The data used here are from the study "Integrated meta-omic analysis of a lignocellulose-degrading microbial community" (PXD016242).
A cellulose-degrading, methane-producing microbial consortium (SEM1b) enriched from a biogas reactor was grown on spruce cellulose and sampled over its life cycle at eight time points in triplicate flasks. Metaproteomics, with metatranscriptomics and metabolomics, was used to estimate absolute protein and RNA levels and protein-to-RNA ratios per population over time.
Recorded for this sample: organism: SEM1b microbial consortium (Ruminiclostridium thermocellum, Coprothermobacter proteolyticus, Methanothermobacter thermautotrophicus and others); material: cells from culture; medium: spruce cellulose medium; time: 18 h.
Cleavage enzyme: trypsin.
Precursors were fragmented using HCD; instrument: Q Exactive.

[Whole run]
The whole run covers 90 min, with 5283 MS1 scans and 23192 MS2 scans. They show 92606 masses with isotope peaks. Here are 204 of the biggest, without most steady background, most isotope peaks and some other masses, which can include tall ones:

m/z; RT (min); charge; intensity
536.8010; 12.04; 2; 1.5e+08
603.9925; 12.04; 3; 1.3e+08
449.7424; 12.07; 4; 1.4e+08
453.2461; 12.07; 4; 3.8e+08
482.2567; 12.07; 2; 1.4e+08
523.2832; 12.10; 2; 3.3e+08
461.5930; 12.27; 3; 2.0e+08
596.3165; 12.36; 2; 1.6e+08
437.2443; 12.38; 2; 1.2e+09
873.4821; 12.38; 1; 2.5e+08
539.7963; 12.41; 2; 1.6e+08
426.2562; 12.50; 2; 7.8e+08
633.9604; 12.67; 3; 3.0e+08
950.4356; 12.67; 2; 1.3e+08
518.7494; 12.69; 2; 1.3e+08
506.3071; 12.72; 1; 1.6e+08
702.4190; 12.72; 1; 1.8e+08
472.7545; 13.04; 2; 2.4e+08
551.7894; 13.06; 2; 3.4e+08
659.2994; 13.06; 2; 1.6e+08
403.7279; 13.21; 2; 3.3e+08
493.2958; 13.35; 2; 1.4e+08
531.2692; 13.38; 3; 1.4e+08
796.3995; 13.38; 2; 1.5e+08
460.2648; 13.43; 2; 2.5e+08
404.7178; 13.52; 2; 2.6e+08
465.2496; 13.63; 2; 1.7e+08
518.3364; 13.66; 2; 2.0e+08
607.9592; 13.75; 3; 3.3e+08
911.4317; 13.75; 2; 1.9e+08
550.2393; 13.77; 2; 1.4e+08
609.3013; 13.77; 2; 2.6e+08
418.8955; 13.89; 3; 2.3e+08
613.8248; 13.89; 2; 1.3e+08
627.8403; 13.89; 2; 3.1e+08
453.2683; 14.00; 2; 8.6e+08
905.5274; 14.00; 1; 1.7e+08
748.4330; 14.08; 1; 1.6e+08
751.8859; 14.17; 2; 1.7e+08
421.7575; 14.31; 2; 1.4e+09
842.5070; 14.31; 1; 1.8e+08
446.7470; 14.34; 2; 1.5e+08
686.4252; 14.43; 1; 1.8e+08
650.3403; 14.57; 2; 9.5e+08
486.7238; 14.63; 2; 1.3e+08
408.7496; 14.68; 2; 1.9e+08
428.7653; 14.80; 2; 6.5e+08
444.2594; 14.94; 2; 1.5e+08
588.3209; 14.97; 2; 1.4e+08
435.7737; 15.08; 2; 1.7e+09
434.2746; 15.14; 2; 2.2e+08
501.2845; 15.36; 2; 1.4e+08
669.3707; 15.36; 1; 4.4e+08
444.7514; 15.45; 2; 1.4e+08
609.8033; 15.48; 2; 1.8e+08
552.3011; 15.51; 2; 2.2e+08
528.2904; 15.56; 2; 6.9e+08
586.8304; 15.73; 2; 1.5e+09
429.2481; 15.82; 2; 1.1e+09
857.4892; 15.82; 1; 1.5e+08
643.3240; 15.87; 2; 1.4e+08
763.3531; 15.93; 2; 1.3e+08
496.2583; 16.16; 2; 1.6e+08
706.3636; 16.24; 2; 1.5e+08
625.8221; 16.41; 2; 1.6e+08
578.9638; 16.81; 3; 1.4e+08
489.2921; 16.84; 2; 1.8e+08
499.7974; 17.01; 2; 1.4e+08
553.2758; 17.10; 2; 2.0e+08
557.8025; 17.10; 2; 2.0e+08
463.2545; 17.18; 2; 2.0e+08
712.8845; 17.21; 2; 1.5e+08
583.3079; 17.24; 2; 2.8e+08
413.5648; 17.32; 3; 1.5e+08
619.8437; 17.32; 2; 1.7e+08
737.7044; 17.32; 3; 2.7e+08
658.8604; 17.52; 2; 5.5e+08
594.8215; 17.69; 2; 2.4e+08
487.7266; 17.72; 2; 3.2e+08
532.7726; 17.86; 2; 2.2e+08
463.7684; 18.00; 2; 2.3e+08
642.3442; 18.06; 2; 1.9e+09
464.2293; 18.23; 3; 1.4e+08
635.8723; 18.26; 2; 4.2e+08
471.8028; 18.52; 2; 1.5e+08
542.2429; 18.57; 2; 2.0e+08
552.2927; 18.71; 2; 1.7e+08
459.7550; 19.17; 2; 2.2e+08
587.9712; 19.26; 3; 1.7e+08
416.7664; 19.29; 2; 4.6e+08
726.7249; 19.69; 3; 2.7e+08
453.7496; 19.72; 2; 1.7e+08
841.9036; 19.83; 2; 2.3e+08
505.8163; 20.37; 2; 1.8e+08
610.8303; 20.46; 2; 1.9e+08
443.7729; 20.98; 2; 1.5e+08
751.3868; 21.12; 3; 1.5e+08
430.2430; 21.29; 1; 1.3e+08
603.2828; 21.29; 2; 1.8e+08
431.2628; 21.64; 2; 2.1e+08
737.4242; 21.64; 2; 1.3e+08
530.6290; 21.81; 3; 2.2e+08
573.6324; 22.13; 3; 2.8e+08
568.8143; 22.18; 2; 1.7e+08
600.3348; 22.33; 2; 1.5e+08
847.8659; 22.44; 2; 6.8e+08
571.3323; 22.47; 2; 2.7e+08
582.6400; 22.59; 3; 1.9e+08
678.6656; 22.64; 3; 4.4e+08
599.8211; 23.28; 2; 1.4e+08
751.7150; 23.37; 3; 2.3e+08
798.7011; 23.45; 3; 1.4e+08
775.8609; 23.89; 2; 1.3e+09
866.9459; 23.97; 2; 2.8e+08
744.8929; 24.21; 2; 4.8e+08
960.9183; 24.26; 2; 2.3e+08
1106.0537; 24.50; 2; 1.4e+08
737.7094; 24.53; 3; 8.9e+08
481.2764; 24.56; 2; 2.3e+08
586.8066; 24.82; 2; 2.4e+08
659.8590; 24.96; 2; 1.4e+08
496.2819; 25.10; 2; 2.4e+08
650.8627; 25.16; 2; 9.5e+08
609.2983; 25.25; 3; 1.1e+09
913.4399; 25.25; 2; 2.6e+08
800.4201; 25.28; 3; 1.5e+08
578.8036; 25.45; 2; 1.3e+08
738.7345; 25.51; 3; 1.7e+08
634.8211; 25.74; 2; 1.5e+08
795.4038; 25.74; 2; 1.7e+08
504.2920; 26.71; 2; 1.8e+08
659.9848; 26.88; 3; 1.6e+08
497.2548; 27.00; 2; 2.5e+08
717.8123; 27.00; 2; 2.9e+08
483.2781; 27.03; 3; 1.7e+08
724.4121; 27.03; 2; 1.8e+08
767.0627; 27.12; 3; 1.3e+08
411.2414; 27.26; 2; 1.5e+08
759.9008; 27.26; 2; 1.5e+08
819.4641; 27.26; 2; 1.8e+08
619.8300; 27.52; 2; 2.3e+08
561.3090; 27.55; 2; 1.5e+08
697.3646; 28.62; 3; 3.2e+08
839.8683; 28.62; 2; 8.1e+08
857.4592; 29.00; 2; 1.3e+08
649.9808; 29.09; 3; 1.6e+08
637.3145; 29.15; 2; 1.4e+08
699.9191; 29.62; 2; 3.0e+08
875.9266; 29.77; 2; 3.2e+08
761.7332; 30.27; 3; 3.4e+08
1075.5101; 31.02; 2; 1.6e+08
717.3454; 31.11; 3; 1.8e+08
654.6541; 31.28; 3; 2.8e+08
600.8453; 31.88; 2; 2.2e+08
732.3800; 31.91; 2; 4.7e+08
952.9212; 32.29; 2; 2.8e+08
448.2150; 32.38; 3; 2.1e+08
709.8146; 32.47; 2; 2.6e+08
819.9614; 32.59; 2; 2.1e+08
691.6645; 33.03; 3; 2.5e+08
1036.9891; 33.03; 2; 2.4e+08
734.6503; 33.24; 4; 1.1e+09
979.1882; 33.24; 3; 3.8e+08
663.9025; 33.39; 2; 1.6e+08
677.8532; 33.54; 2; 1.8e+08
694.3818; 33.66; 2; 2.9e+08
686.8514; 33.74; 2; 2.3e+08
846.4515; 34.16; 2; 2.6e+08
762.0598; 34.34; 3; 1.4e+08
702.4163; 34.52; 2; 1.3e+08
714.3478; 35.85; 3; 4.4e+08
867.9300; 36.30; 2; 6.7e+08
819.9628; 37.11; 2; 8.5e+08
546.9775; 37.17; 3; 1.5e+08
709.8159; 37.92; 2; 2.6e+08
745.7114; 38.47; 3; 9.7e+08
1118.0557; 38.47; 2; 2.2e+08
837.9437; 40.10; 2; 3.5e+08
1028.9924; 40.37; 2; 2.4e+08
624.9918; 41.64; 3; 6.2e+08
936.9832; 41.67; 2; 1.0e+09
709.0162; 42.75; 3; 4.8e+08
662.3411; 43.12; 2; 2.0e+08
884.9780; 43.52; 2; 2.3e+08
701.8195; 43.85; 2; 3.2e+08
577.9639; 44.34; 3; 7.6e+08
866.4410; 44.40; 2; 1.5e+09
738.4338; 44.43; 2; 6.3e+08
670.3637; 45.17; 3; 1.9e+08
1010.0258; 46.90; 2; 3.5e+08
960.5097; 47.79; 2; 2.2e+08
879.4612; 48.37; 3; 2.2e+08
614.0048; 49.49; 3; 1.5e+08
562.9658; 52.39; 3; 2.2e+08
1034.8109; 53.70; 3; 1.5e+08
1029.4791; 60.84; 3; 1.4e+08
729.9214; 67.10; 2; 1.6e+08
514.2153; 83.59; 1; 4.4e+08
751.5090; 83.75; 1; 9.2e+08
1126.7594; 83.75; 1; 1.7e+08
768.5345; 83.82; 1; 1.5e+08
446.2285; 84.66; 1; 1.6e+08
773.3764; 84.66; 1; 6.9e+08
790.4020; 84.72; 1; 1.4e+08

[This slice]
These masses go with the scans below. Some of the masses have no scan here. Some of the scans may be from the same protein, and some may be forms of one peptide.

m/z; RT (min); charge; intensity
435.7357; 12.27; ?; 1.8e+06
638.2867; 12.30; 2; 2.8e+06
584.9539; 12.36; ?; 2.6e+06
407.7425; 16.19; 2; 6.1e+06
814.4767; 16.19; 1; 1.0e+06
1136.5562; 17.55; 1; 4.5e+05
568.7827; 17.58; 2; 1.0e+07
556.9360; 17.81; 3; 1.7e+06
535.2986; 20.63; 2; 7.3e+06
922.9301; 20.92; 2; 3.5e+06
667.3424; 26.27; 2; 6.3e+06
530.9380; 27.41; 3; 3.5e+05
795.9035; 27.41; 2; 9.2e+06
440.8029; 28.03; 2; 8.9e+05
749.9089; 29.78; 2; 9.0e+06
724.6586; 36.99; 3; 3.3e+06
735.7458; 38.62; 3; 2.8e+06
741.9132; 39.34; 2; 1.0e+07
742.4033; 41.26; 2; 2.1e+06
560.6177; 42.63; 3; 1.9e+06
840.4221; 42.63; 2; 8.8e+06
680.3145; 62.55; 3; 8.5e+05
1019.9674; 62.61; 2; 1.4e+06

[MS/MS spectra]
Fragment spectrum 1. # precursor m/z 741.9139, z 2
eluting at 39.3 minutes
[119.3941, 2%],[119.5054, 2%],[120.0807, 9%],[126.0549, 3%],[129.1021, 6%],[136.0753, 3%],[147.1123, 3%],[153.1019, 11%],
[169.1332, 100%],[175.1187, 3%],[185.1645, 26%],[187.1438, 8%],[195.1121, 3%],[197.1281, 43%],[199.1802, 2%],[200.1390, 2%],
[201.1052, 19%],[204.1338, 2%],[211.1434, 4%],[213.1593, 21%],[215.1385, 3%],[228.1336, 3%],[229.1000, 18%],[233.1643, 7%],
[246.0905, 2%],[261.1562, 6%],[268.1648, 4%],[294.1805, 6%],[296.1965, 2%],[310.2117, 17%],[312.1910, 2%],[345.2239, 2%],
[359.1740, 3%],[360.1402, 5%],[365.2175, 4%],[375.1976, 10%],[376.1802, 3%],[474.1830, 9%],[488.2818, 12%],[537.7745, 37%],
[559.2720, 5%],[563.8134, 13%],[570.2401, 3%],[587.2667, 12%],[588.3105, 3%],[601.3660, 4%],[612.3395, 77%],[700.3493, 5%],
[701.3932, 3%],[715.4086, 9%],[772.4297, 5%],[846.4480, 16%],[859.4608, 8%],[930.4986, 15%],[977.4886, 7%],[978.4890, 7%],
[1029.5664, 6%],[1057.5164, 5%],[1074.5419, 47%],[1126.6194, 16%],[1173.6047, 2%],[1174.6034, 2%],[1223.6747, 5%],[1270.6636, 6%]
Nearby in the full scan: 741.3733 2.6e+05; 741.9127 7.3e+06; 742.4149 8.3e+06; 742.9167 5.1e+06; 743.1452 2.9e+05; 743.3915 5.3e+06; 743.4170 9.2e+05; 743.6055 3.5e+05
Explained peaks: 1074.5419 y10; 537.7745 y10^2; 185.1645 a2; 213.1593 b2; 310.2117 b3; 846.4480 y8; 488.2818 y5; 587.2667 internal-PMMNI; 375.1976 y4; 715.4086 y7; 474.1830 internal-PMMN; 978.4890 y9 13C; 977.4886 y9; 294.1805 internal-PVP; 1270.6636 y12; 261.1562 y3; 129.1021 y1-H2O; 360.1402 internal-PMM; 1057.5164 y10-NH3; 700.3493 internal-PMMNII; 601.3660 y6; 147.1123 y1; 359.1740 internal-MNI; 1174.6034 y11 13C; 1173.6047 y11; 204.1338 y2
Interpretation: VLPVPMMNIINGGK, 0.80; alternatively VLPVPMMNILNGGK, 0.20
These differ only by I and L, which have the same mass.
Source protein: Enolase (eno, L7VLP4, Thermoclostridium stercorarium)
Probably co-isolated: LFPPVASALNELGR, 2+, precursor 742.42. Ions: 175.1187 y1; 345.2239 y3; 588.3105 y5; 701.3932 y6; 772.4297 y7; 859.4608 y8; 930.4986 y9; 1029.5664 y10; 1126.6194 y11; 1223.6747 y12

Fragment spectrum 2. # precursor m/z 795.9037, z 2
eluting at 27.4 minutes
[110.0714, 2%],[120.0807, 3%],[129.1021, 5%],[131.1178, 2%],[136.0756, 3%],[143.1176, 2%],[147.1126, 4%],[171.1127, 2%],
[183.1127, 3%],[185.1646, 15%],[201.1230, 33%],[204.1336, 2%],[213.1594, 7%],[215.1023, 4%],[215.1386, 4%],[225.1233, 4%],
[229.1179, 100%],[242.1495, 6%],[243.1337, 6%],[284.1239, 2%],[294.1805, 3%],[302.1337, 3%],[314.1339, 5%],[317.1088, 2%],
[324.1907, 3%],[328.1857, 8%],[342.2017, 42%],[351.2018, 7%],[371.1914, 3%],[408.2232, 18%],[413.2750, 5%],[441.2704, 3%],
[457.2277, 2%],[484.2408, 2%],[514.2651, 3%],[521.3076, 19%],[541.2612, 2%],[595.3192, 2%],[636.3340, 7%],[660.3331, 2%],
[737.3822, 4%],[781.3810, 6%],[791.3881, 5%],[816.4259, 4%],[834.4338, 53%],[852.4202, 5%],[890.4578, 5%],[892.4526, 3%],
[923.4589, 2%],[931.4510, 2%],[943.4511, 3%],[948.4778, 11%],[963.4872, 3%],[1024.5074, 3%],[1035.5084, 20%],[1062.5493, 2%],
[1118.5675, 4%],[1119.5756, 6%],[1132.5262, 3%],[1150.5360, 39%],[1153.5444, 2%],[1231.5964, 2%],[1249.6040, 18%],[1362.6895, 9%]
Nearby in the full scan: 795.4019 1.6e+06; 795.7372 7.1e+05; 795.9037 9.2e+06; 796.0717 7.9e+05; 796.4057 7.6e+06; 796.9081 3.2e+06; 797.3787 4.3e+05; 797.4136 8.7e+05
Explained peaks: 229.1179 b2; 834.4338 y8; 342.2017 b3; 1150.5360 y11; 201.1230 a2; 1035.5084 y10; 521.3076 y5; 408.2232 y4; 1249.6040 y12; 185.1646 internal-LV-CO; 948.4778 y9; 1362.6895 y13; 328.1857 internal-LVD; 636.3340 y6; 213.1594 internal-LV; 351.2018 y3; 243.1337 internal-EL; 314.1339 internal-PTD; 129.1021 y1-H2O; 413.2750 a4; 147.1126 y1; 215.1386 internal-EL-CO; 737.3822 y7; 215.1023 internal-VD; 225.1233 internal-EL-H2O; 816.4259 y8-H2O; 1132.5262 y11-H2O; 294.1805 y2; 120.0807 Imm-F; 441.2704 b4; 324.1907 b3-H2O; 302.1337 internal-VDS; 457.2277 internal-ELVD; 143.1176 internal-LG-CO; 317.1088 internal-DSN; 931.4510 y9-NH3; 284.1239 internal-VDS-H2O; 541.2612 internal-PTDLGG; 171.1127 internal-LG; 1231.5964 y12-H2O; 484.2408 internal-PTDLG
Interpretation: VELVDSNPTDLGGFK, 0.99
Source protein: Peptide chain release factor 1 (prfA, B5Y8S6, Coprothermobacter proteolyticus)

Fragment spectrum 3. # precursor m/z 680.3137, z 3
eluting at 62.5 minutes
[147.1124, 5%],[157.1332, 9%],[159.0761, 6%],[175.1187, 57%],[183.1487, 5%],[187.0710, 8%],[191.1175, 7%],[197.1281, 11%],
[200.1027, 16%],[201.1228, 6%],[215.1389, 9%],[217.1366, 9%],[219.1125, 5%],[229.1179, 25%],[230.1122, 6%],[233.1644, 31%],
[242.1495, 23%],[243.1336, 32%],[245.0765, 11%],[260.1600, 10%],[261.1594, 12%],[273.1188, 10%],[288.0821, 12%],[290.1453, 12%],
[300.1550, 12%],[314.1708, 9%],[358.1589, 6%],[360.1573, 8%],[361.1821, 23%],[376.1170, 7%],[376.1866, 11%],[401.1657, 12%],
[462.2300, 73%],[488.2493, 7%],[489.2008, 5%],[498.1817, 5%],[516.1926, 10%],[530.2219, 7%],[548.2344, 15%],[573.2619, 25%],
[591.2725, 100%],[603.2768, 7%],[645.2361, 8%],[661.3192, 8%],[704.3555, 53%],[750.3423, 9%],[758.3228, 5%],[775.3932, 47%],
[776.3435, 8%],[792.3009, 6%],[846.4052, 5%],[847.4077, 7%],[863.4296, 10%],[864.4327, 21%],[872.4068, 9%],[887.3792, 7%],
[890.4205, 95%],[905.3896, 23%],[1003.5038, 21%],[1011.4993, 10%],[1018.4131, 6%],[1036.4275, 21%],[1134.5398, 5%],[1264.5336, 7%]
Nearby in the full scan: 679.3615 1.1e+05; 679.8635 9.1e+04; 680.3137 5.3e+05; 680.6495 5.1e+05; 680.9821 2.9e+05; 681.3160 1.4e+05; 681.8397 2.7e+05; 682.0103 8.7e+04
Explained peaks: 591.2725 y5; 890.4205 y8; 462.2300 y4; 175.1187 y1; 704.3555 y6; 775.3932 y7; 243.1336 internal-LE; 233.1644 a2; 229.1179 internal-LD; 573.2619 y5-H2O; 361.1821 y3; 905.3896 b8; 1003.5038 y9; 1036.4275 b9; 548.2344 b5; 300.1550 internal-IDA; 288.0821 internal-DGD; 261.1594 b2; 401.1657 internal-LDGD; 290.1453 y2; 245.0765 internal-DE; 376.1866 b3; 273.1188 y2-NH3; 215.1389 internal-LE-CO; 872.4068 y8-H2O; 314.1708 internal-ALE; 360.1573 internal-MID; 661.3192 b6; 187.0710 internal-DA; 776.3435 b7; 1264.5336 b11; 887.3792 b8-H2O; 530.2219 b5-H2O; 376.1170 internal-DEM; 201.1228 internal-LD-CO; 159.0761 internal-DA-CO; 358.1589 internal-LDE; 1018.4131 b9-H2O; 1134.5398 y10; 489.2008 internal-LDEM
Interpretation: FLDGDLDEMIDALETADR, 0.99
Source protein: Peptide chain release factor 1 (prfA, B5Y8S6, Coprothermobacter proteolyticus)

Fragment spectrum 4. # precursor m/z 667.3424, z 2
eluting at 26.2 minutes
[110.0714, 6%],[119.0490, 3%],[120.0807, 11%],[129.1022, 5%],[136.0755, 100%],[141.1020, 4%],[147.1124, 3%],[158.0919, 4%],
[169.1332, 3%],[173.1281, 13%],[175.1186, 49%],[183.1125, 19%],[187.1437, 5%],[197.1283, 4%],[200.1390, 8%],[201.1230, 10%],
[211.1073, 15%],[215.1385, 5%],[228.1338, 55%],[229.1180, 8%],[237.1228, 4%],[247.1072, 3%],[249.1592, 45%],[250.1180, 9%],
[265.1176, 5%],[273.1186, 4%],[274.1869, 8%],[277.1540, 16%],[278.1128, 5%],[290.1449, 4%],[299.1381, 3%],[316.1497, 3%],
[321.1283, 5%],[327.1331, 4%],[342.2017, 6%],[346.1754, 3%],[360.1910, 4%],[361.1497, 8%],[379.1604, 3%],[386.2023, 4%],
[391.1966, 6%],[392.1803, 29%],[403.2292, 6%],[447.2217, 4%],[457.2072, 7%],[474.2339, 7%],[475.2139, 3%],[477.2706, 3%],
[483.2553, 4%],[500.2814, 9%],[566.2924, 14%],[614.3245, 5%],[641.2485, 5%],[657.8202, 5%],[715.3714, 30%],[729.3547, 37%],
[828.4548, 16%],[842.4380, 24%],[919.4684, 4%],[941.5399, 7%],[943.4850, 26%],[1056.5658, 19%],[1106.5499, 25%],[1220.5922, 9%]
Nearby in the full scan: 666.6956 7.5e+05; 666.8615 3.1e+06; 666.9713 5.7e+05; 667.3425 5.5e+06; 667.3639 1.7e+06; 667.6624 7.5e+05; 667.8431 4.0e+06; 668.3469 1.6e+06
Explained peaks: 136.0755 Imm-Y; 228.1338 b2; 175.1186 y1; 249.1592 internal-IY-CO; 729.3547 y5; 392.1803 internal-YLD; 943.4850 y7; 1106.5499 y8; 842.4380 y6; 277.1540 internal-IY; 211.1073 b2-NH3; 566.2924 y4; 201.1230 internal-LD-CO; 1220.5922 y9; 250.1180 internal-NY-CO; 229.1180 internal-LD; 200.1390 a2; 361.1497 internal-NYT-H2O; 474.2339 b4-H2O; 391.1966 b3; 403.2292 y3; 278.1128 internal-NY; 265.1176 internal-YT; 215.1385 internal-TI; 187.1437 internal-TI-CO; 386.2023 y3-NH3; 327.1331 internal-YY; 158.0919 y1-NH3; 290.1449 y2; 273.1186 y2-NH3; 237.1228 internal-YT-CO; 197.1283 internal-TI-H2O; 299.1381 internal-YY-CO; 475.2139 b4-NH3; 247.1072 internal-YT-H2O; 379.1604 internal-NYT
Interpretation: INYTIYYLDR, 0.99
Source protein: Peptide chain release factor 1 (prfA, B5Y8S6, Coprothermobacter proteolyticus)

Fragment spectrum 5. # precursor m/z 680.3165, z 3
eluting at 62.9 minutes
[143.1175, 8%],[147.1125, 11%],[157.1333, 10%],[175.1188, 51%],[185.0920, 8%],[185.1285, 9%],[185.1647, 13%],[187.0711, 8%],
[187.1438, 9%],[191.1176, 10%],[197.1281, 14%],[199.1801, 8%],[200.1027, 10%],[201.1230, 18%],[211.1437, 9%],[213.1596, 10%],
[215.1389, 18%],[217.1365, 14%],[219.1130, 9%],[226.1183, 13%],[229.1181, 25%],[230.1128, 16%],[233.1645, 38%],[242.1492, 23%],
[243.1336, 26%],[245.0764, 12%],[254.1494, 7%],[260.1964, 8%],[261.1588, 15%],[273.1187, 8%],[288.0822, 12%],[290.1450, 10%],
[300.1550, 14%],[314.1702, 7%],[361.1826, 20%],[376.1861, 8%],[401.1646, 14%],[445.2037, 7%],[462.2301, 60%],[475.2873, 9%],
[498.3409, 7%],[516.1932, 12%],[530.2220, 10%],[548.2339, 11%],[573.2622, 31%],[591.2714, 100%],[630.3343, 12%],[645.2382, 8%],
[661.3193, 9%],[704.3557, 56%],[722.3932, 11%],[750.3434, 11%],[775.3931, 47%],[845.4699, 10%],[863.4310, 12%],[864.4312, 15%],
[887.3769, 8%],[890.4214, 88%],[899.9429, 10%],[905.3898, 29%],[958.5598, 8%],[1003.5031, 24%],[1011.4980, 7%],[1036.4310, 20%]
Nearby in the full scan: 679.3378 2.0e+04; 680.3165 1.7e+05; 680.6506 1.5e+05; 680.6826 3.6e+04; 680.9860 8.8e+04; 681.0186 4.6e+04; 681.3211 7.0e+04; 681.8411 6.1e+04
Same precursor as scan 3 and at about the same time. Recurring here: that scan's y2, y3, y4, y5, y6, y7, y8 and y9.
Explained peaks: 591.2714 y5; 890.4214 y8; 462.2301 y4; 704.3557 y6; 175.1188 y1; 775.3931 y7; 233.1645 a2; 573.2622 y5-H2O; 905.3898 b8; 243.1336 internal-LE; 229.1181 internal-LD; 1003.5031 y9; 361.1826 y3; 1036.4310 b9; 215.1389 internal-LE-CO; 201.1230 internal-LD-CO; 261.1588 b2; 300.1550 internal-IDA; 401.1646 internal-LDGD; 245.0764 internal-DE; 288.0822 internal-DGD; 548.2339 b5; 530.2220 b5-H2O; 157.1333 internal-AL-CO; 290.1450 y2; 185.1285 internal-AL; 661.3193 b6; 376.1861 b3; 187.0711 internal-DA; 273.1187 y2-NH3; 887.3769 b8-H2O; 314.1702 internal-ALE; 445.2037 y4-NH3
Interpretation: FLDGDLDEMIDALETADR, 0.99
Source protein: Peptide chain release factor 1 (prfA, B5Y8S6, Coprothermobacter proteolyticus)

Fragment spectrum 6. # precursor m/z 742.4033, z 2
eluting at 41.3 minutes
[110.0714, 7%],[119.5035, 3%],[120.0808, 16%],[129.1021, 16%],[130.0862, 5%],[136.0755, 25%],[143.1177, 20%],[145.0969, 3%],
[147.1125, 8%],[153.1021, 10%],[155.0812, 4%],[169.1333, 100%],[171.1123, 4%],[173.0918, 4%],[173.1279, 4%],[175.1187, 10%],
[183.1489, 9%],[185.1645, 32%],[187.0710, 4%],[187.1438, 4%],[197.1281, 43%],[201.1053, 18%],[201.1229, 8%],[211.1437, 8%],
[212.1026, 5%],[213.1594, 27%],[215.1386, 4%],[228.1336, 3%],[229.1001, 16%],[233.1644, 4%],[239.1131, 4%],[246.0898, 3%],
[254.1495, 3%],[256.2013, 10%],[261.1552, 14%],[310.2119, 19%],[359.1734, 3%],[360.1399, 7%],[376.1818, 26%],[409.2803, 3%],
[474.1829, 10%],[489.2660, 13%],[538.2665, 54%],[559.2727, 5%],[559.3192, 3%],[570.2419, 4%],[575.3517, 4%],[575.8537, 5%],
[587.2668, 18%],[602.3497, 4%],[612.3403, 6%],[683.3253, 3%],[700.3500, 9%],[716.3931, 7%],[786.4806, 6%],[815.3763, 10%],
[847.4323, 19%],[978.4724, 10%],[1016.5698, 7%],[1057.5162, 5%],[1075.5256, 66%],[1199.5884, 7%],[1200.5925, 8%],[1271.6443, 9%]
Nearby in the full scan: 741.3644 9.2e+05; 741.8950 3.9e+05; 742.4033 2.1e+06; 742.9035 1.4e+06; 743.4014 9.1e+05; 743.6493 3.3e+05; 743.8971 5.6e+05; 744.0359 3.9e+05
Explained peaks: 1075.5256 y10; 538.2665 y10^2; 185.1645 a2; 213.1594 b2; 376.1818 y4; 847.4323 y8; 310.2119 b3; 587.2668 internal-PMMNI; 129.1021 y1-H2O; 261.1552 y3; 489.2660 y5; 474.1829 internal-PMMN; 978.4724 y9; 700.3500 internal-PMMNII; 1271.6443 y12; 147.1125 y1; 360.1399 internal-PMM; 716.3931 y7; 130.0862 y1-NH3; 602.3497 y6; 409.2803 b4; 359.1734 internal-MNI
Interpretation: VLPVPMMNIIN(deam)GGK, 0.50; alternatively VLPVPMMNILN(deam)GGK, 0.50
These differ only by I and L, which have the same mass.
Source protein: Enolase (eno, L7VLP4, Thermoclostridium stercorarium)

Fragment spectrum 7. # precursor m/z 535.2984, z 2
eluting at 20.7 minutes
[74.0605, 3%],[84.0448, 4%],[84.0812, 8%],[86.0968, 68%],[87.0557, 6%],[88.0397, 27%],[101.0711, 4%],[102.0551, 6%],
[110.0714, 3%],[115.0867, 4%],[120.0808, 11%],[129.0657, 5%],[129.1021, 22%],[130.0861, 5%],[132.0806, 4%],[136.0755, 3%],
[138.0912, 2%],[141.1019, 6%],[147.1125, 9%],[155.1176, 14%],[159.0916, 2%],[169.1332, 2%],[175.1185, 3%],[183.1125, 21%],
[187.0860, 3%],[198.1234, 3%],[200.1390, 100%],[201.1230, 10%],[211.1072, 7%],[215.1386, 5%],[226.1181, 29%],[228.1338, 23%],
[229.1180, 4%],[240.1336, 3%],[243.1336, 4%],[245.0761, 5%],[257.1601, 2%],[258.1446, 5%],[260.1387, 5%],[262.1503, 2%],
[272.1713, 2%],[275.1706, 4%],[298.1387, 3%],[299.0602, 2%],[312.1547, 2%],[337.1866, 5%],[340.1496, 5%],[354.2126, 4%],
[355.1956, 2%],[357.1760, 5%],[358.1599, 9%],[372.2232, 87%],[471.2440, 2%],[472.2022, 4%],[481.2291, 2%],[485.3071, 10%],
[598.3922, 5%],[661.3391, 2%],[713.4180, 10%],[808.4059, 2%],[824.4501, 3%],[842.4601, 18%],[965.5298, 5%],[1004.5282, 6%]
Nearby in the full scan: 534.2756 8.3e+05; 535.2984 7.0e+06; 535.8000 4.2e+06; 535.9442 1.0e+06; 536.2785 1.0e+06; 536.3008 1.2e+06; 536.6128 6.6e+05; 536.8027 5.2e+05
Explained peaks: 200.1390 a2; 372.2232 y3; 86.0968 Imm-L/I; 226.1181 internal-PQ; 88.0397 Imm-D; 228.1338 b2; 129.1021 y1-H2O; 842.4601 y7; 713.4180 y6; 485.3071 y4; 201.1230 internal-DI-CO; 358.1599 internal-LED; 147.1125 y1; 84.0812 Imm-K-NH3; 211.1072 b2-NH3; 87.0557 a1; 102.0551 Imm-E; 357.1760 b3; 215.1386 internal-LE-CO; 245.0761 internal-ED; 258.1446 y2-NH3; 598.3922 y5; 340.1496 b3-NH3; 130.0861 y1-NH3; 84.0448 Imm-E-H2O; 275.1706 y2; 229.1180 internal-DI; 243.1336 internal-LE; 472.2022 b4; 354.2126 y3-H2O; 101.0711 Imm-Q; 824.4501 y7-H2O; 198.1234 internal-PQ-CO; 355.1956 y3-NH3; 257.1601 y2-H2O; 471.2440 internal-LEDI
Interpretation: NLEDILPQK, 0.99
Source protein: Peptide chain release factor 1 (prfA, B5Y8S6, Coprothermobacter proteolyticus)

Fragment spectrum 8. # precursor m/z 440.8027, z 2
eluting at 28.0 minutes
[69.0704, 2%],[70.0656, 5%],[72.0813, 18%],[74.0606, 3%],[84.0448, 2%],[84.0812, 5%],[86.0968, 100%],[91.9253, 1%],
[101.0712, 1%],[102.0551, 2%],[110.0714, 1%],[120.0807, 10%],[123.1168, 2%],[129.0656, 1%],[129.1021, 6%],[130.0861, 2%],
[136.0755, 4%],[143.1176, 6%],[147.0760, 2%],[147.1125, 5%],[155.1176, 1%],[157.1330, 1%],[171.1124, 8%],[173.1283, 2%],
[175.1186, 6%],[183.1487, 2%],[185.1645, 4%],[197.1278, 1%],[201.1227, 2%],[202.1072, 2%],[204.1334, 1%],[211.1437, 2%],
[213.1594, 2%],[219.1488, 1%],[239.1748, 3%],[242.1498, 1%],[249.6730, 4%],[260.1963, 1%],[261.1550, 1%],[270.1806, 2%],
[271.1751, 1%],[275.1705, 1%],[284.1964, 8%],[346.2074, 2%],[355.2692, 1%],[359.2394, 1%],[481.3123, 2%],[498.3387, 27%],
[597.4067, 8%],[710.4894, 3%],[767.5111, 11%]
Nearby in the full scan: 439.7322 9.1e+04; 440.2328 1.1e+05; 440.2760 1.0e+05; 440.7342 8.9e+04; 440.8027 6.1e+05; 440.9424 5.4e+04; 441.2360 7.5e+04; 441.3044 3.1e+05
Explained peaks: 86.0968 Imm-L/I; 498.3387 y4; 72.0813 Imm-V; 767.5111 y7; 171.1124 b2; 284.1964 b3; 597.4067 y5; 175.1186 y1; 143.1176 a2; 70.0656 Imm-P; 249.6730 y4^2; 185.1645 internal-LV-CO; 710.4894 y6; 481.3123 y4-NH3; 270.1806 internal-GLV; 211.1437 internal-PI; 213.1594 internal-LV; 183.1487 internal-PI-CO; 197.1278 internal-VP; 271.1751 y2-NH3
Interpretation: LGLVPILR, 0.95
Source protein: Uracil phosphoribosyltransferase (upp, A0A1H2R2F3, Tepidimicrobium xylanilyticum)

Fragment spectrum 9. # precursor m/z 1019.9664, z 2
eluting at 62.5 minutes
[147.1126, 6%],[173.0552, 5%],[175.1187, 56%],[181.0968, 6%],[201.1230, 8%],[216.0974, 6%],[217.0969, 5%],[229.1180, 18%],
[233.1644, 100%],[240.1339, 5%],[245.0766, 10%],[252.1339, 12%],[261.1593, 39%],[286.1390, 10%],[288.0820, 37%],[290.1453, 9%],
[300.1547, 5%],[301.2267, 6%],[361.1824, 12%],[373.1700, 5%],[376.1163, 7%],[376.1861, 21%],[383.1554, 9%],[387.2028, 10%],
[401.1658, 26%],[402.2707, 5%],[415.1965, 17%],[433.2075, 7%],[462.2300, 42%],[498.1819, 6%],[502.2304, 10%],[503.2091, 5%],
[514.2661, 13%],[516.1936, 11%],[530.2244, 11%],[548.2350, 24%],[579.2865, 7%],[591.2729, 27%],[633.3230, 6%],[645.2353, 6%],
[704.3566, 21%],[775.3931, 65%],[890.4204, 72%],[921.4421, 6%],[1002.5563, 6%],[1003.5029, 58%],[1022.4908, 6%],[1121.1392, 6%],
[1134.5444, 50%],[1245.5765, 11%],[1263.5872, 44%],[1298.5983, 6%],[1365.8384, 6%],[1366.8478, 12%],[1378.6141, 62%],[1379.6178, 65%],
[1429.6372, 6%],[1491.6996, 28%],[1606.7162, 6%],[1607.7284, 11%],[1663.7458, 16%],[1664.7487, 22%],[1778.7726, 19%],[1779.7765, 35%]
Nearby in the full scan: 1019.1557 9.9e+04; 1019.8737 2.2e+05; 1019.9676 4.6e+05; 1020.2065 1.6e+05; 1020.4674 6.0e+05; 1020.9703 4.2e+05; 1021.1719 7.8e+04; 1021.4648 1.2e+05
The same neutral mass as scan 3, in a different charge state and at about the same time. Shared peaks include that scan's y3, y4, y5, y6, y7, y8, y9 and y10.
Explained peaks: 233.1644 a2; 890.4204 y8; 1379.6178 y12 13C; 775.3931 y7; 1378.6141 y12; 1003.5029 y9; 175.1187 y1; 1134.5444 y10; 1263.5872 y11; 462.2300 y4; 261.1593 b2; 288.0820 internal-DGD; 1779.7765 y16 13C; 1491.6996 y13; 591.2729 y5; 401.1658 internal-LDGD; 548.2350 b5; 1664.7487 y15 13C; 376.1861 b3; 704.3566 y6; 1778.7726 y16; 229.1180 internal-LD; 415.1965 b4-H2O; 1663.7458 y15; 361.1824 y3; 1607.7284 y14 13C; 1245.5765 y11-H2O; 530.2244 b5-H2O; 245.0766 internal-DE; 286.1390 internal-LDG; 290.1453 y2; 201.1230 internal-LD-CO; 376.1163 internal-DEM; 433.2075 b4; 1606.7162 y14; 173.0552 internal-DG; 300.1547 internal-IDA
Interpretation: FLDGDLDEMIDALETADR, 0.99
Source protein: Peptide chain release factor 1 (prfA, B5Y8S6, Coprothermobacter proteolyticus)
Probably co-isolated: NTLNASALSSILEQTAM(ox)FETGDAVGAFER, 3+, precursor 1020.49. Ions: 216.0974 b2; 579.2865 y5; 921.4421 y9; 1022.4908 y10; 1298.5983 y12

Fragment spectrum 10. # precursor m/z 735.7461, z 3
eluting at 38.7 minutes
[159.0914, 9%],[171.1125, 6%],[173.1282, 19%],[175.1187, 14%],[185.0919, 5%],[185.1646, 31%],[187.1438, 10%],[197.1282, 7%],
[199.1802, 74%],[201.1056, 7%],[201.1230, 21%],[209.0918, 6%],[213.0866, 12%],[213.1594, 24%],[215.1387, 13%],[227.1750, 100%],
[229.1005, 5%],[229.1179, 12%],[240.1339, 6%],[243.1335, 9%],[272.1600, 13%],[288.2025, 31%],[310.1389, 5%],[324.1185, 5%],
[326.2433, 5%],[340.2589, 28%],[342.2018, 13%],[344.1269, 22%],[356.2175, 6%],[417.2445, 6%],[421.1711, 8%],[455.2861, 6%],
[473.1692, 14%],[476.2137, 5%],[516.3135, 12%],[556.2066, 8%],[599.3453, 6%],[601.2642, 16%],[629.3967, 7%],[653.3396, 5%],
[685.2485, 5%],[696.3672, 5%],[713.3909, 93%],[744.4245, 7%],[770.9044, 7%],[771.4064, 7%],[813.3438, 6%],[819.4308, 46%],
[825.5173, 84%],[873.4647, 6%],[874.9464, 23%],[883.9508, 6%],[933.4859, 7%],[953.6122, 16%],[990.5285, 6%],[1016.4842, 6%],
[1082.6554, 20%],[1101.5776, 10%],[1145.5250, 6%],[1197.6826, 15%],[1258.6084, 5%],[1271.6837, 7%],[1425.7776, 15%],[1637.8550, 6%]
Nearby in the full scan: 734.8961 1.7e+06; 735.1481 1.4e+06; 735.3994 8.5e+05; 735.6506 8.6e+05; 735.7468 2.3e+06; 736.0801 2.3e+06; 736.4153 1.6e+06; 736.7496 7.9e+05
Explained peaks: 227.1750 b2; 713.3909 y12^2; 825.5173 y7; 199.1802 a2; 819.4308 y14^2; 185.1646 internal-LV-CO; 288.2025 y2; 340.2589 b3; 213.1594 internal-LV; 874.9464 y15-H2O^2; 344.1269 internal-DPM; 201.1230 internal-VE-CO; 1082.6554 y9; 953.6122 y8; 601.2642 internal-PMDEK; 1425.7776 y12; 1197.6826 y10; 473.1692 internal-PMDE; 175.1187 y1; 215.1387 internal-EI-CO; 342.2018 internal-LVE; 213.0866 internal-PD; 516.3135 y4; 229.1179 internal-VE; 243.1335 internal-EI; 556.2066 internal-PDPMD; 771.4064 y13^2 13C; 629.3967 y5; 201.1056 internal-PM-CO; 197.1282 internal-PV; 770.9044 y13^2; 933.4859 y16^2; 990.5285 b9-H2O; 417.2445 y3; 455.2861 internal-LLVE; 599.3453 y10^2; 1637.8550 y14; 883.9508 y15^2; 229.1005 internal-PM; 685.2485 internal-PDPMDE; 326.2433 internal-LLV; 310.1389 internal-PDP; 185.0919 internal-PD-CO
Interpretation: LLLVEPDPMDEKPVIVEIR, 0.99
Source protein: Peptide chain release factor 1 (prfA, B5Y8S6, Coprothermobacter proteolyticus)

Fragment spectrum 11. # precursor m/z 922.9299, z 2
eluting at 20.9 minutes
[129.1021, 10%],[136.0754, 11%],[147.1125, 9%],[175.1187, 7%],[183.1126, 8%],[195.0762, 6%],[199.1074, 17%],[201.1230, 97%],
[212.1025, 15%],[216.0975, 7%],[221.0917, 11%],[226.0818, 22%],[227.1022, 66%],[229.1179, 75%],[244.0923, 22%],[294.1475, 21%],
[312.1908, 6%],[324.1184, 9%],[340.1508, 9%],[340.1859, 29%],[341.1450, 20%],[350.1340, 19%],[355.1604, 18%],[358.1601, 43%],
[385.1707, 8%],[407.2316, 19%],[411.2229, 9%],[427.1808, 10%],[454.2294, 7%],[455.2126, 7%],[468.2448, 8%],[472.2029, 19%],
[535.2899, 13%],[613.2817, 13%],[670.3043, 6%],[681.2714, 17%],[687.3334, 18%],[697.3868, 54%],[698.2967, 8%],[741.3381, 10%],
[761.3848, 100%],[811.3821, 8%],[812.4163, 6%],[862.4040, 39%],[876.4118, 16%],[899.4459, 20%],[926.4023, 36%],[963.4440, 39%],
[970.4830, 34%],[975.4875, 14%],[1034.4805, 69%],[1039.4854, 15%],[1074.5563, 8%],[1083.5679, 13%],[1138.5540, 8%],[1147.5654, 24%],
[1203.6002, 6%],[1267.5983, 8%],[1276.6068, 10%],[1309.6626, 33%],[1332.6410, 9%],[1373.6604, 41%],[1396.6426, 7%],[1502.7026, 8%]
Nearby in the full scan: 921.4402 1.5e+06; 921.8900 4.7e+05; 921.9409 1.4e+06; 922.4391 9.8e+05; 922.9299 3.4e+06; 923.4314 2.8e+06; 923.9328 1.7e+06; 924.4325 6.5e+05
Explained peaks: 761.3848 y6; 201.1230 a2; 229.1179 b2; 1034.4805 y9; 227.1022 internal-PE; 697.3868 y6-CH4SO; 358.1601 b3; 1373.6604 y12; 963.4440 y8; 970.4830 y9-CH4SO; 1309.6626 y12-CH4SO; 340.1859 internal-PEI; 1147.5654 y10; 244.0923 internal-EN; 226.0818 internal-EN-H2O; 294.1475 y2; 341.1450 internal-ENP; 899.4459 y8-CH4SO; 472.2029 b4; 407.2316 y3; 687.3334 y12^2; 355.1604 internal-PEQ; 681.2714 b6-NH3; 199.1074 internal-PE-CO; 876.4118 y7; 212.1025 internal-NP; 1083.5679 y10-CH4SO; 535.2899 y4; 613.2817 internal-PEIASD; 129.1021 y1-H2O; 1276.6068 y11; 411.2229 internal-PEIA; 340.1508 b3-H2O; 147.1125 y1; 811.3821 b7; 698.2967 b6; 468.2448 internal-PEQL; 216.0975 internal-EN-CO; 454.2294 internal-LENP; 812.4163 y7-CH4SO; 670.3043 a6
Interpretation: DLENPEIASDPEQLM(ox)K, 0.99
Source protein: Peptide chain release factor 1 (prfA, B5Y8S6, Coprothermobacter proteolyticus)

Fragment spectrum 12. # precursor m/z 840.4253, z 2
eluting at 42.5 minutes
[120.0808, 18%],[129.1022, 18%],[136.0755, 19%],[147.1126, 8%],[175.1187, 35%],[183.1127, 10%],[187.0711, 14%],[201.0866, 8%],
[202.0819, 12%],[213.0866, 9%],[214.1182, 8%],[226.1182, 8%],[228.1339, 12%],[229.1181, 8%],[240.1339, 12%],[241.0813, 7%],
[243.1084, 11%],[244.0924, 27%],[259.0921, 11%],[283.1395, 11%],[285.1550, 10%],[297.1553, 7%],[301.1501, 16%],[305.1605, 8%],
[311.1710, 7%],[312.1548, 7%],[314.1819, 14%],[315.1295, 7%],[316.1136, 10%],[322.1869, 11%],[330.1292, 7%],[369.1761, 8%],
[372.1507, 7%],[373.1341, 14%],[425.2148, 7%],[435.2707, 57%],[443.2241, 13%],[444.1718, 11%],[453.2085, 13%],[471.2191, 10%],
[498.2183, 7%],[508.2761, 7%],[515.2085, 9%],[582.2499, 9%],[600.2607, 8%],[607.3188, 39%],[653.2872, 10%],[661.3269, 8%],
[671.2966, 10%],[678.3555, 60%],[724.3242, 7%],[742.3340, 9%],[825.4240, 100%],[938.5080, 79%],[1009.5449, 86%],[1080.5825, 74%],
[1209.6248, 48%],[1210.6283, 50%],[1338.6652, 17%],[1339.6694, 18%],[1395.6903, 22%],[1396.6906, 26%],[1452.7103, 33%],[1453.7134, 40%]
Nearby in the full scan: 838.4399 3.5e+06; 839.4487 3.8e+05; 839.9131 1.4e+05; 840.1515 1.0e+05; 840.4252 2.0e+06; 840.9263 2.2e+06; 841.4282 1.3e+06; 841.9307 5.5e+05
Explained peaks: 825.4240 y7; 1009.5449 y9; 938.5080 y8; 1080.5825 y10; 678.3555 y6; 435.2707 y3; 1210.6283 y11 13C; 1209.6248 y11; 1453.7134 y14 13C; 607.3188 y5; 175.1187 y1; 1452.7103 y14; 244.0924 internal-GGE; 1396.6906 y13 13C; 1395.6903 y13; 120.0808 Imm-F; 1339.6694 y12 13C; 1338.6652 y12; 187.0711 internal-GE; 373.1341 internal-GGEE; 443.2241 a6; 453.2085 b6-H2O; 228.1339 b3; 322.1869 y2; 259.0921 internal-EE; 285.1550 b4; 471.2191 b6; 671.2966 b8; 653.2872 b8-H2O; 316.1136 internal-GEE; 742.3340 b9; 582.2499 b7-H2O; 201.0866 internal-EA; 214.1182 internal-GVG; 661.3269 y6-NH3; 305.1605 y2-NH3; 229.1181 internal-DL; 600.2607 b7; 241.0813 internal-EE-H2O; 330.1292 internal-EEA; 724.3242 b9-H2O
Interpretation: AGVGGEEAALFAGDLFR, 0.99
Source protein: Peptide chain release factor 1 (prfA, B5Y8S6, Coprothermobacter proteolyticus)

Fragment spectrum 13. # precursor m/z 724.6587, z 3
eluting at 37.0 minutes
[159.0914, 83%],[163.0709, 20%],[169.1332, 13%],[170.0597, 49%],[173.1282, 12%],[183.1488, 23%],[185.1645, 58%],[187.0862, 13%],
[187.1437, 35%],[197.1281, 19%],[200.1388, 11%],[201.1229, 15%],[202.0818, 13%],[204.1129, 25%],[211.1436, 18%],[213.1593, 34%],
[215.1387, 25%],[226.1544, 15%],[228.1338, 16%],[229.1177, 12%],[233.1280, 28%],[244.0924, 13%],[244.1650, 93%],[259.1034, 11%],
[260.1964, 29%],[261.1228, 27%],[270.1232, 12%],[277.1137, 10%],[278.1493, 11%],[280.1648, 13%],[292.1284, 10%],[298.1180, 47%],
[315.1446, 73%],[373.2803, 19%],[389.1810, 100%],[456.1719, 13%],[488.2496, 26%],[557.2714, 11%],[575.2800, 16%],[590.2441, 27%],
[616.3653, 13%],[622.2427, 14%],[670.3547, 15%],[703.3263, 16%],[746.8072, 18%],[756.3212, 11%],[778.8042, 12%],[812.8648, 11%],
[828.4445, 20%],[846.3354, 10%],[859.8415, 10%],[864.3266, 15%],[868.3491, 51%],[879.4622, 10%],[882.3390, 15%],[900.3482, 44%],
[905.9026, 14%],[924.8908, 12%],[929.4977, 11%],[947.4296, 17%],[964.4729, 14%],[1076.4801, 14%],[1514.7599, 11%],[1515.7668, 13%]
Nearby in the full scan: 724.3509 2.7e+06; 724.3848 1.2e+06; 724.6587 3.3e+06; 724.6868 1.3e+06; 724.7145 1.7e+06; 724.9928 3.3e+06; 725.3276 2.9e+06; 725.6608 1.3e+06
Explained peaks: none
Interpretation: no reliable match

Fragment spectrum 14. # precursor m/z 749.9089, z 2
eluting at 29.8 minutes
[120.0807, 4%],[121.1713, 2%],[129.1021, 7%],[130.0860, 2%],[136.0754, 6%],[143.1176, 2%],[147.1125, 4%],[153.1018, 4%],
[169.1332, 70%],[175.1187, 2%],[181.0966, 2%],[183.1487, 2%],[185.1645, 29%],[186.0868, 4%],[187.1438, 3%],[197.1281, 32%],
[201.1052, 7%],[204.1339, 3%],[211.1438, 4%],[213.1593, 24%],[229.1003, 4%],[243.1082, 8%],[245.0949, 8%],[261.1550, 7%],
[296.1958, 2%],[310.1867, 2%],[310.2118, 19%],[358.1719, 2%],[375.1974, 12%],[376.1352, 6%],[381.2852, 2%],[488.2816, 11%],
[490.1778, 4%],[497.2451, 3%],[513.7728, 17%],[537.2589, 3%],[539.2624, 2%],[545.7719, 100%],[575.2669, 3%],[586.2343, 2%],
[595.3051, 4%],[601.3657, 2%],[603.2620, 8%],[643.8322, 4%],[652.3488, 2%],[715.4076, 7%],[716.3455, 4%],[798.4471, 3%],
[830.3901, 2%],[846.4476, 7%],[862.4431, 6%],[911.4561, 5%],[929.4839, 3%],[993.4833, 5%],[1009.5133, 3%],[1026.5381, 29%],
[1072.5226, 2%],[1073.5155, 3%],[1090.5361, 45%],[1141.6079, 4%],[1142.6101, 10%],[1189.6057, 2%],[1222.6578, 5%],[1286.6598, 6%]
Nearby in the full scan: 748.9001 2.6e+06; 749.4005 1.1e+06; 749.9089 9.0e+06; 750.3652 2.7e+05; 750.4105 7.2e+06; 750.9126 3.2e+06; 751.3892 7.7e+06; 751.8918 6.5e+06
Explained peaks: 545.7719 y10^2; 169.1332 internal-PV-CO; 1090.5361 y10; 197.1281 internal-PV; 1026.5381 y10-CH4SO; 185.1645 a2; 213.1593 b2; 310.2118 b3; 513.7728 y10-CH4SO^2; 375.1974 y4; 488.2816 y5; 603.2620 internal-PMM(ox)NI; 715.4076 y7; 201.1052 internal-PM-CO; 129.1021 y1-H2O; 261.1550 y3; 1286.6598 y12; 376.1352 internal-PMM(ox); 862.4431 y8; 1222.6578 y12-CH4SO; 993.4833 y9; 490.1778 internal-PMM(ox)N; 229.1003 internal-PM; 716.3455 internal-PMM(ox)NII; 147.1125 y1; 643.8322 y12^2; 595.3051 y11^2; 211.1438 internal-LP; 1073.5155 y10-NH3; 204.1339 y2; 929.4839 y9-CH4SO; 537.2589 y10-NH3^2; 798.4471 y8-CH4SO; 497.2451 y9^2; 358.1719 y4-NH3; 601.3657 y6; 1189.6057 y11; 130.0860 y1-NH3; 183.1487 internal-LP-CO
Interpretation: VLPVPMM(ox)NIINGGK, 0.55; alternatively VLPVPM(ox)MNIINGGK, 0.35; alternatively VLPVPM(ox)MNILNGGK, 0.10
Source protein: Enolase (eno, L7VLP4, Thermoclostridium stercorarium)

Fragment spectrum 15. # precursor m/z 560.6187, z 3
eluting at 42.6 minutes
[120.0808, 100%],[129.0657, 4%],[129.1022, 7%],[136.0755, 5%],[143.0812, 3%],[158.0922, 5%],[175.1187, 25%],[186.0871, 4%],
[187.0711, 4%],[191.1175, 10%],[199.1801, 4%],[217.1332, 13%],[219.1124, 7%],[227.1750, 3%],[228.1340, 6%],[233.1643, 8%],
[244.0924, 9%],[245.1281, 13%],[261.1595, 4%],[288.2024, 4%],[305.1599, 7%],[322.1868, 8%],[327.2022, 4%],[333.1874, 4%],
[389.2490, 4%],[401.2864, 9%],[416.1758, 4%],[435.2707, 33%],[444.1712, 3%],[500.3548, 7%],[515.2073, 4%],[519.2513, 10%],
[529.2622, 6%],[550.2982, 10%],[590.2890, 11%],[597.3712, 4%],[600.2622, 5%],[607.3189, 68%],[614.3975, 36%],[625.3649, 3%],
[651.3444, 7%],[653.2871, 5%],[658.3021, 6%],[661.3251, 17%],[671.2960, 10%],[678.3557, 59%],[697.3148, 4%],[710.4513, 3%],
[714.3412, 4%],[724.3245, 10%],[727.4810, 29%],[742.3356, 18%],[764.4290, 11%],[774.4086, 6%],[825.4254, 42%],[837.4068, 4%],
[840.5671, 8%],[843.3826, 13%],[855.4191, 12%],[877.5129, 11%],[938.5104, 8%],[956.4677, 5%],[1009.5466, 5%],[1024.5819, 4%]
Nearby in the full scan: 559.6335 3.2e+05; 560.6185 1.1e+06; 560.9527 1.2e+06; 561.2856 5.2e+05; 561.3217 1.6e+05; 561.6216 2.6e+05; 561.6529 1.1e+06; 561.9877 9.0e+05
Same neutral mass as scan 12, in a different charge state and at about the same time. Shared peaks include scan 12's y1, y2, y3, y5, y6, y7, y8 and y9.
Explained peaks: 120.0808 Imm-F; 607.3189 y5; 678.3557 y6; 825.4254 y7; 435.2707 y3; 175.1187 y1; 742.3356 b9; 661.3251 y6-NH3; 855.4191 b10; 590.2890 y5-NH3; 724.3245 b9-H2O; 191.1175 internal-FA-CO; 550.2982 y4; 671.2960 b8; 244.0924 internal-GGE; 322.1868 y2; 233.1643 internal-LF-CO; 938.5104 y8; 219.1124 internal-FA; 305.1599 y2-NH3; 228.1340 b3; 158.0922 y1-NH3; 653.2871 b8-H2O; 600.2622 b7; 1009.5466 y9; 129.0657 b2; 261.1595 internal-LF; 187.0711 internal-GE; 837.4068 b10-H2O; 714.3412 a9; 143.0812 internal-AA
Interpretation: AGVGGEEAALFAGDLFR, 0.99
Source protein: Peptide chain release factor 1 (prfA, B5Y8S6, Coprothermobacter proteolyticus)

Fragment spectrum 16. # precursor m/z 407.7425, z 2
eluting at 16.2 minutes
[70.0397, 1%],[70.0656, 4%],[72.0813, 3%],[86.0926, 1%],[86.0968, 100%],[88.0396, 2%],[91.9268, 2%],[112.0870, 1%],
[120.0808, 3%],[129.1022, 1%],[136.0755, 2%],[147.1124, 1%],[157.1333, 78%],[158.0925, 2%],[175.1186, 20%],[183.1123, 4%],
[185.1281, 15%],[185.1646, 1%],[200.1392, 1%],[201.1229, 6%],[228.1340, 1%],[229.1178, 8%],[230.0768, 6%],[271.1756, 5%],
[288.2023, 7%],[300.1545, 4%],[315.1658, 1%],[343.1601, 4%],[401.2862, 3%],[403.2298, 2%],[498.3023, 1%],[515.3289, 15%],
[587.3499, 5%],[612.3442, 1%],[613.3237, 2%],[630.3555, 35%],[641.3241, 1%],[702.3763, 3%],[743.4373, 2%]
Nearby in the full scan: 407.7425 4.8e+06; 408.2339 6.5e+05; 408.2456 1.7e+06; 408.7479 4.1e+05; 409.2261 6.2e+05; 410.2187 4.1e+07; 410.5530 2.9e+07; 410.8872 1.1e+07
Explained peaks: 86.0968 Imm-L/I; 157.1333 a2; 630.3555 y5; 175.1186 y1; 515.3289 y4; 185.1281 b2; 229.1178 internal-LD; 288.2023 y2; 230.0768 internal-DN; 201.1229 internal-LD-CO; 271.1756 y2-NH3; 343.1601 internal-LDN; 300.1545 b3; 401.2862 y3; 613.3237 y5-NH3; 158.0925 y1-NH3; 743.4373 y6; 88.0396 Imm-D; 498.3023 y4-NH3; 228.1340 internal-NI; 200.1392 internal-NI-CO; 612.3442 y5-H2O; 112.0870 Imm-R-NH3
Interpretation: ALDNIIR, 0.99
Source protein: Peptide chain release factor 1 (prfA, B5Y8S6, Coprothermobacter proteolyticus)

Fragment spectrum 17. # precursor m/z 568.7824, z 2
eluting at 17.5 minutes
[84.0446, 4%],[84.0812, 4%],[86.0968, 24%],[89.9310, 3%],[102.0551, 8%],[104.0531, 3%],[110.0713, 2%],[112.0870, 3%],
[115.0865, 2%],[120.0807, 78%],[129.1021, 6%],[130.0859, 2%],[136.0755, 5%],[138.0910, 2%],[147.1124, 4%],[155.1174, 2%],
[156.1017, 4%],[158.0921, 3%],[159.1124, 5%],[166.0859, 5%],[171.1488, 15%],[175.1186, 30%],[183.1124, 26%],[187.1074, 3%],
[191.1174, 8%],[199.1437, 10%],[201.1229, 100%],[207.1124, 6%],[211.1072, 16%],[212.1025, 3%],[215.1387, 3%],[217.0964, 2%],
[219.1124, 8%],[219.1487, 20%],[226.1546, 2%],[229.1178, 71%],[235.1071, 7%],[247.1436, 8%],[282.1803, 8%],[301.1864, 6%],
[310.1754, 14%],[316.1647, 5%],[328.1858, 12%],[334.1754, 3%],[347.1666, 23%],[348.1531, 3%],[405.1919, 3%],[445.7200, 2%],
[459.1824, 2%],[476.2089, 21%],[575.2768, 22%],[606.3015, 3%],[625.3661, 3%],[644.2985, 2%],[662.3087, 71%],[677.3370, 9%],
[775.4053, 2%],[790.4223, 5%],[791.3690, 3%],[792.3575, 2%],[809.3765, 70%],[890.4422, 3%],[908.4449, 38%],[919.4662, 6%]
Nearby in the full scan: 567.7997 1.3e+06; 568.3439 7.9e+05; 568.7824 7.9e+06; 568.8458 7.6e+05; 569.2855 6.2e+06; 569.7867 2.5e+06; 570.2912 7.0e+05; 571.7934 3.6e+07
Explained peaks: 201.1229 a2; 120.0807 Imm-F; 662.3087 y6; 229.1178 b2; 809.3765 y7; 908.4449 y8; 175.1186 y1; 347.1666 y3; 575.2768 y5; 476.2089 y4; 219.1487 internal-VF-CO; 211.1072 b2-H2O; 171.1488 internal-VV-CO; 310.1754 b3-H2O; 328.1858 b3; 199.1437 internal-VV; 247.1436 internal-VF; 102.0551 a1; 235.1071 internal-FS; 207.1124 internal-FS-CO; 316.1647 internal-VFS-H2O; 159.1124 internal-SV-CO; 84.0446 Imm-E-H2O; 158.0921 y1-NH3; 334.1754 internal-VFS; 791.3690 y7-H2O; 890.4422 y8-H2O; 112.0870 Imm-R-NH3; 405.1919 y7^2; 187.1074 internal-SV; 792.3575 y7-NH3; 217.0964 internal-FS-H2O; 644.2985 y6-H2O; 459.1824 y4-NH3; 445.7200 y8-H2O^2
Interpretation: EVVFSVEGDR, 0.99
Source protein: Peptide chain release factor 1 (prfA, B5Y8S6, Coprothermobacter proteolyticus)

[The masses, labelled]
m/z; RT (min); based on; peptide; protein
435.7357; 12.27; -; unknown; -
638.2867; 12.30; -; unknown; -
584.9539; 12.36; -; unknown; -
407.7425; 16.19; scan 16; ALDNIIR; prfA
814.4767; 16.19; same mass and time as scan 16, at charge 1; ALDNIIR; prfA
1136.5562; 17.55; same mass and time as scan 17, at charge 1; EVVFSVEGDR; prfA
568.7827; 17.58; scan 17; EVVFSVEGDR; prfA
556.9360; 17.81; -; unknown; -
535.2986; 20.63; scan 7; NLEDILPQK; prfA
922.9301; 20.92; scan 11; DLENPEIASDPEQLM(ox)K; prfA
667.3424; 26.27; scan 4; INYTIYYLDR; prfA
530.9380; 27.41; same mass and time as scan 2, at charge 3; VELVDSNPTDLGGFK; prfA
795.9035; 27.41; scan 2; VELVDSNPTDLGGFK; prfA
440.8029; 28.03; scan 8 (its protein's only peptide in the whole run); LGLVPILR; upp (rests on one peptide)
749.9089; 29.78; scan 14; VLPVPMM(ox)NIINGGK (site uncertain); eno
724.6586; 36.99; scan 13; unknown; -
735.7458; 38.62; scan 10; LLLVEPDPMDEKPVIVEIR; prfA
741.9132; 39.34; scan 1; VLPVPMMNIINGGK (I or L uncertain); eno
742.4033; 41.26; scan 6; VLPVPMMNIIN(deam)GGK (I or L uncertain); eno
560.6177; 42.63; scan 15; AGVGGEEAALFAGDLFR; prfA
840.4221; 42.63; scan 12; AGVGGEEAALFAGDLFR; prfA
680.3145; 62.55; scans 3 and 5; FLDGDLDEMIDALETADR; prfA
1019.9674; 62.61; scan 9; FLDGDLDEMIDALETADR; prfA

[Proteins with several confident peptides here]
- Scans 2, 3, 4, 5, 7, 9, 10, 11, 12, 15, 16 and 17: 9 peptides of Peptide chain release factor 1 (prfA, B5Y8S6, Coprothermobacter proteolyticus). These scans cover residues 2-8, 20-35, 85-93, 99-134, 147-171 and 322-349 of its 360 residues.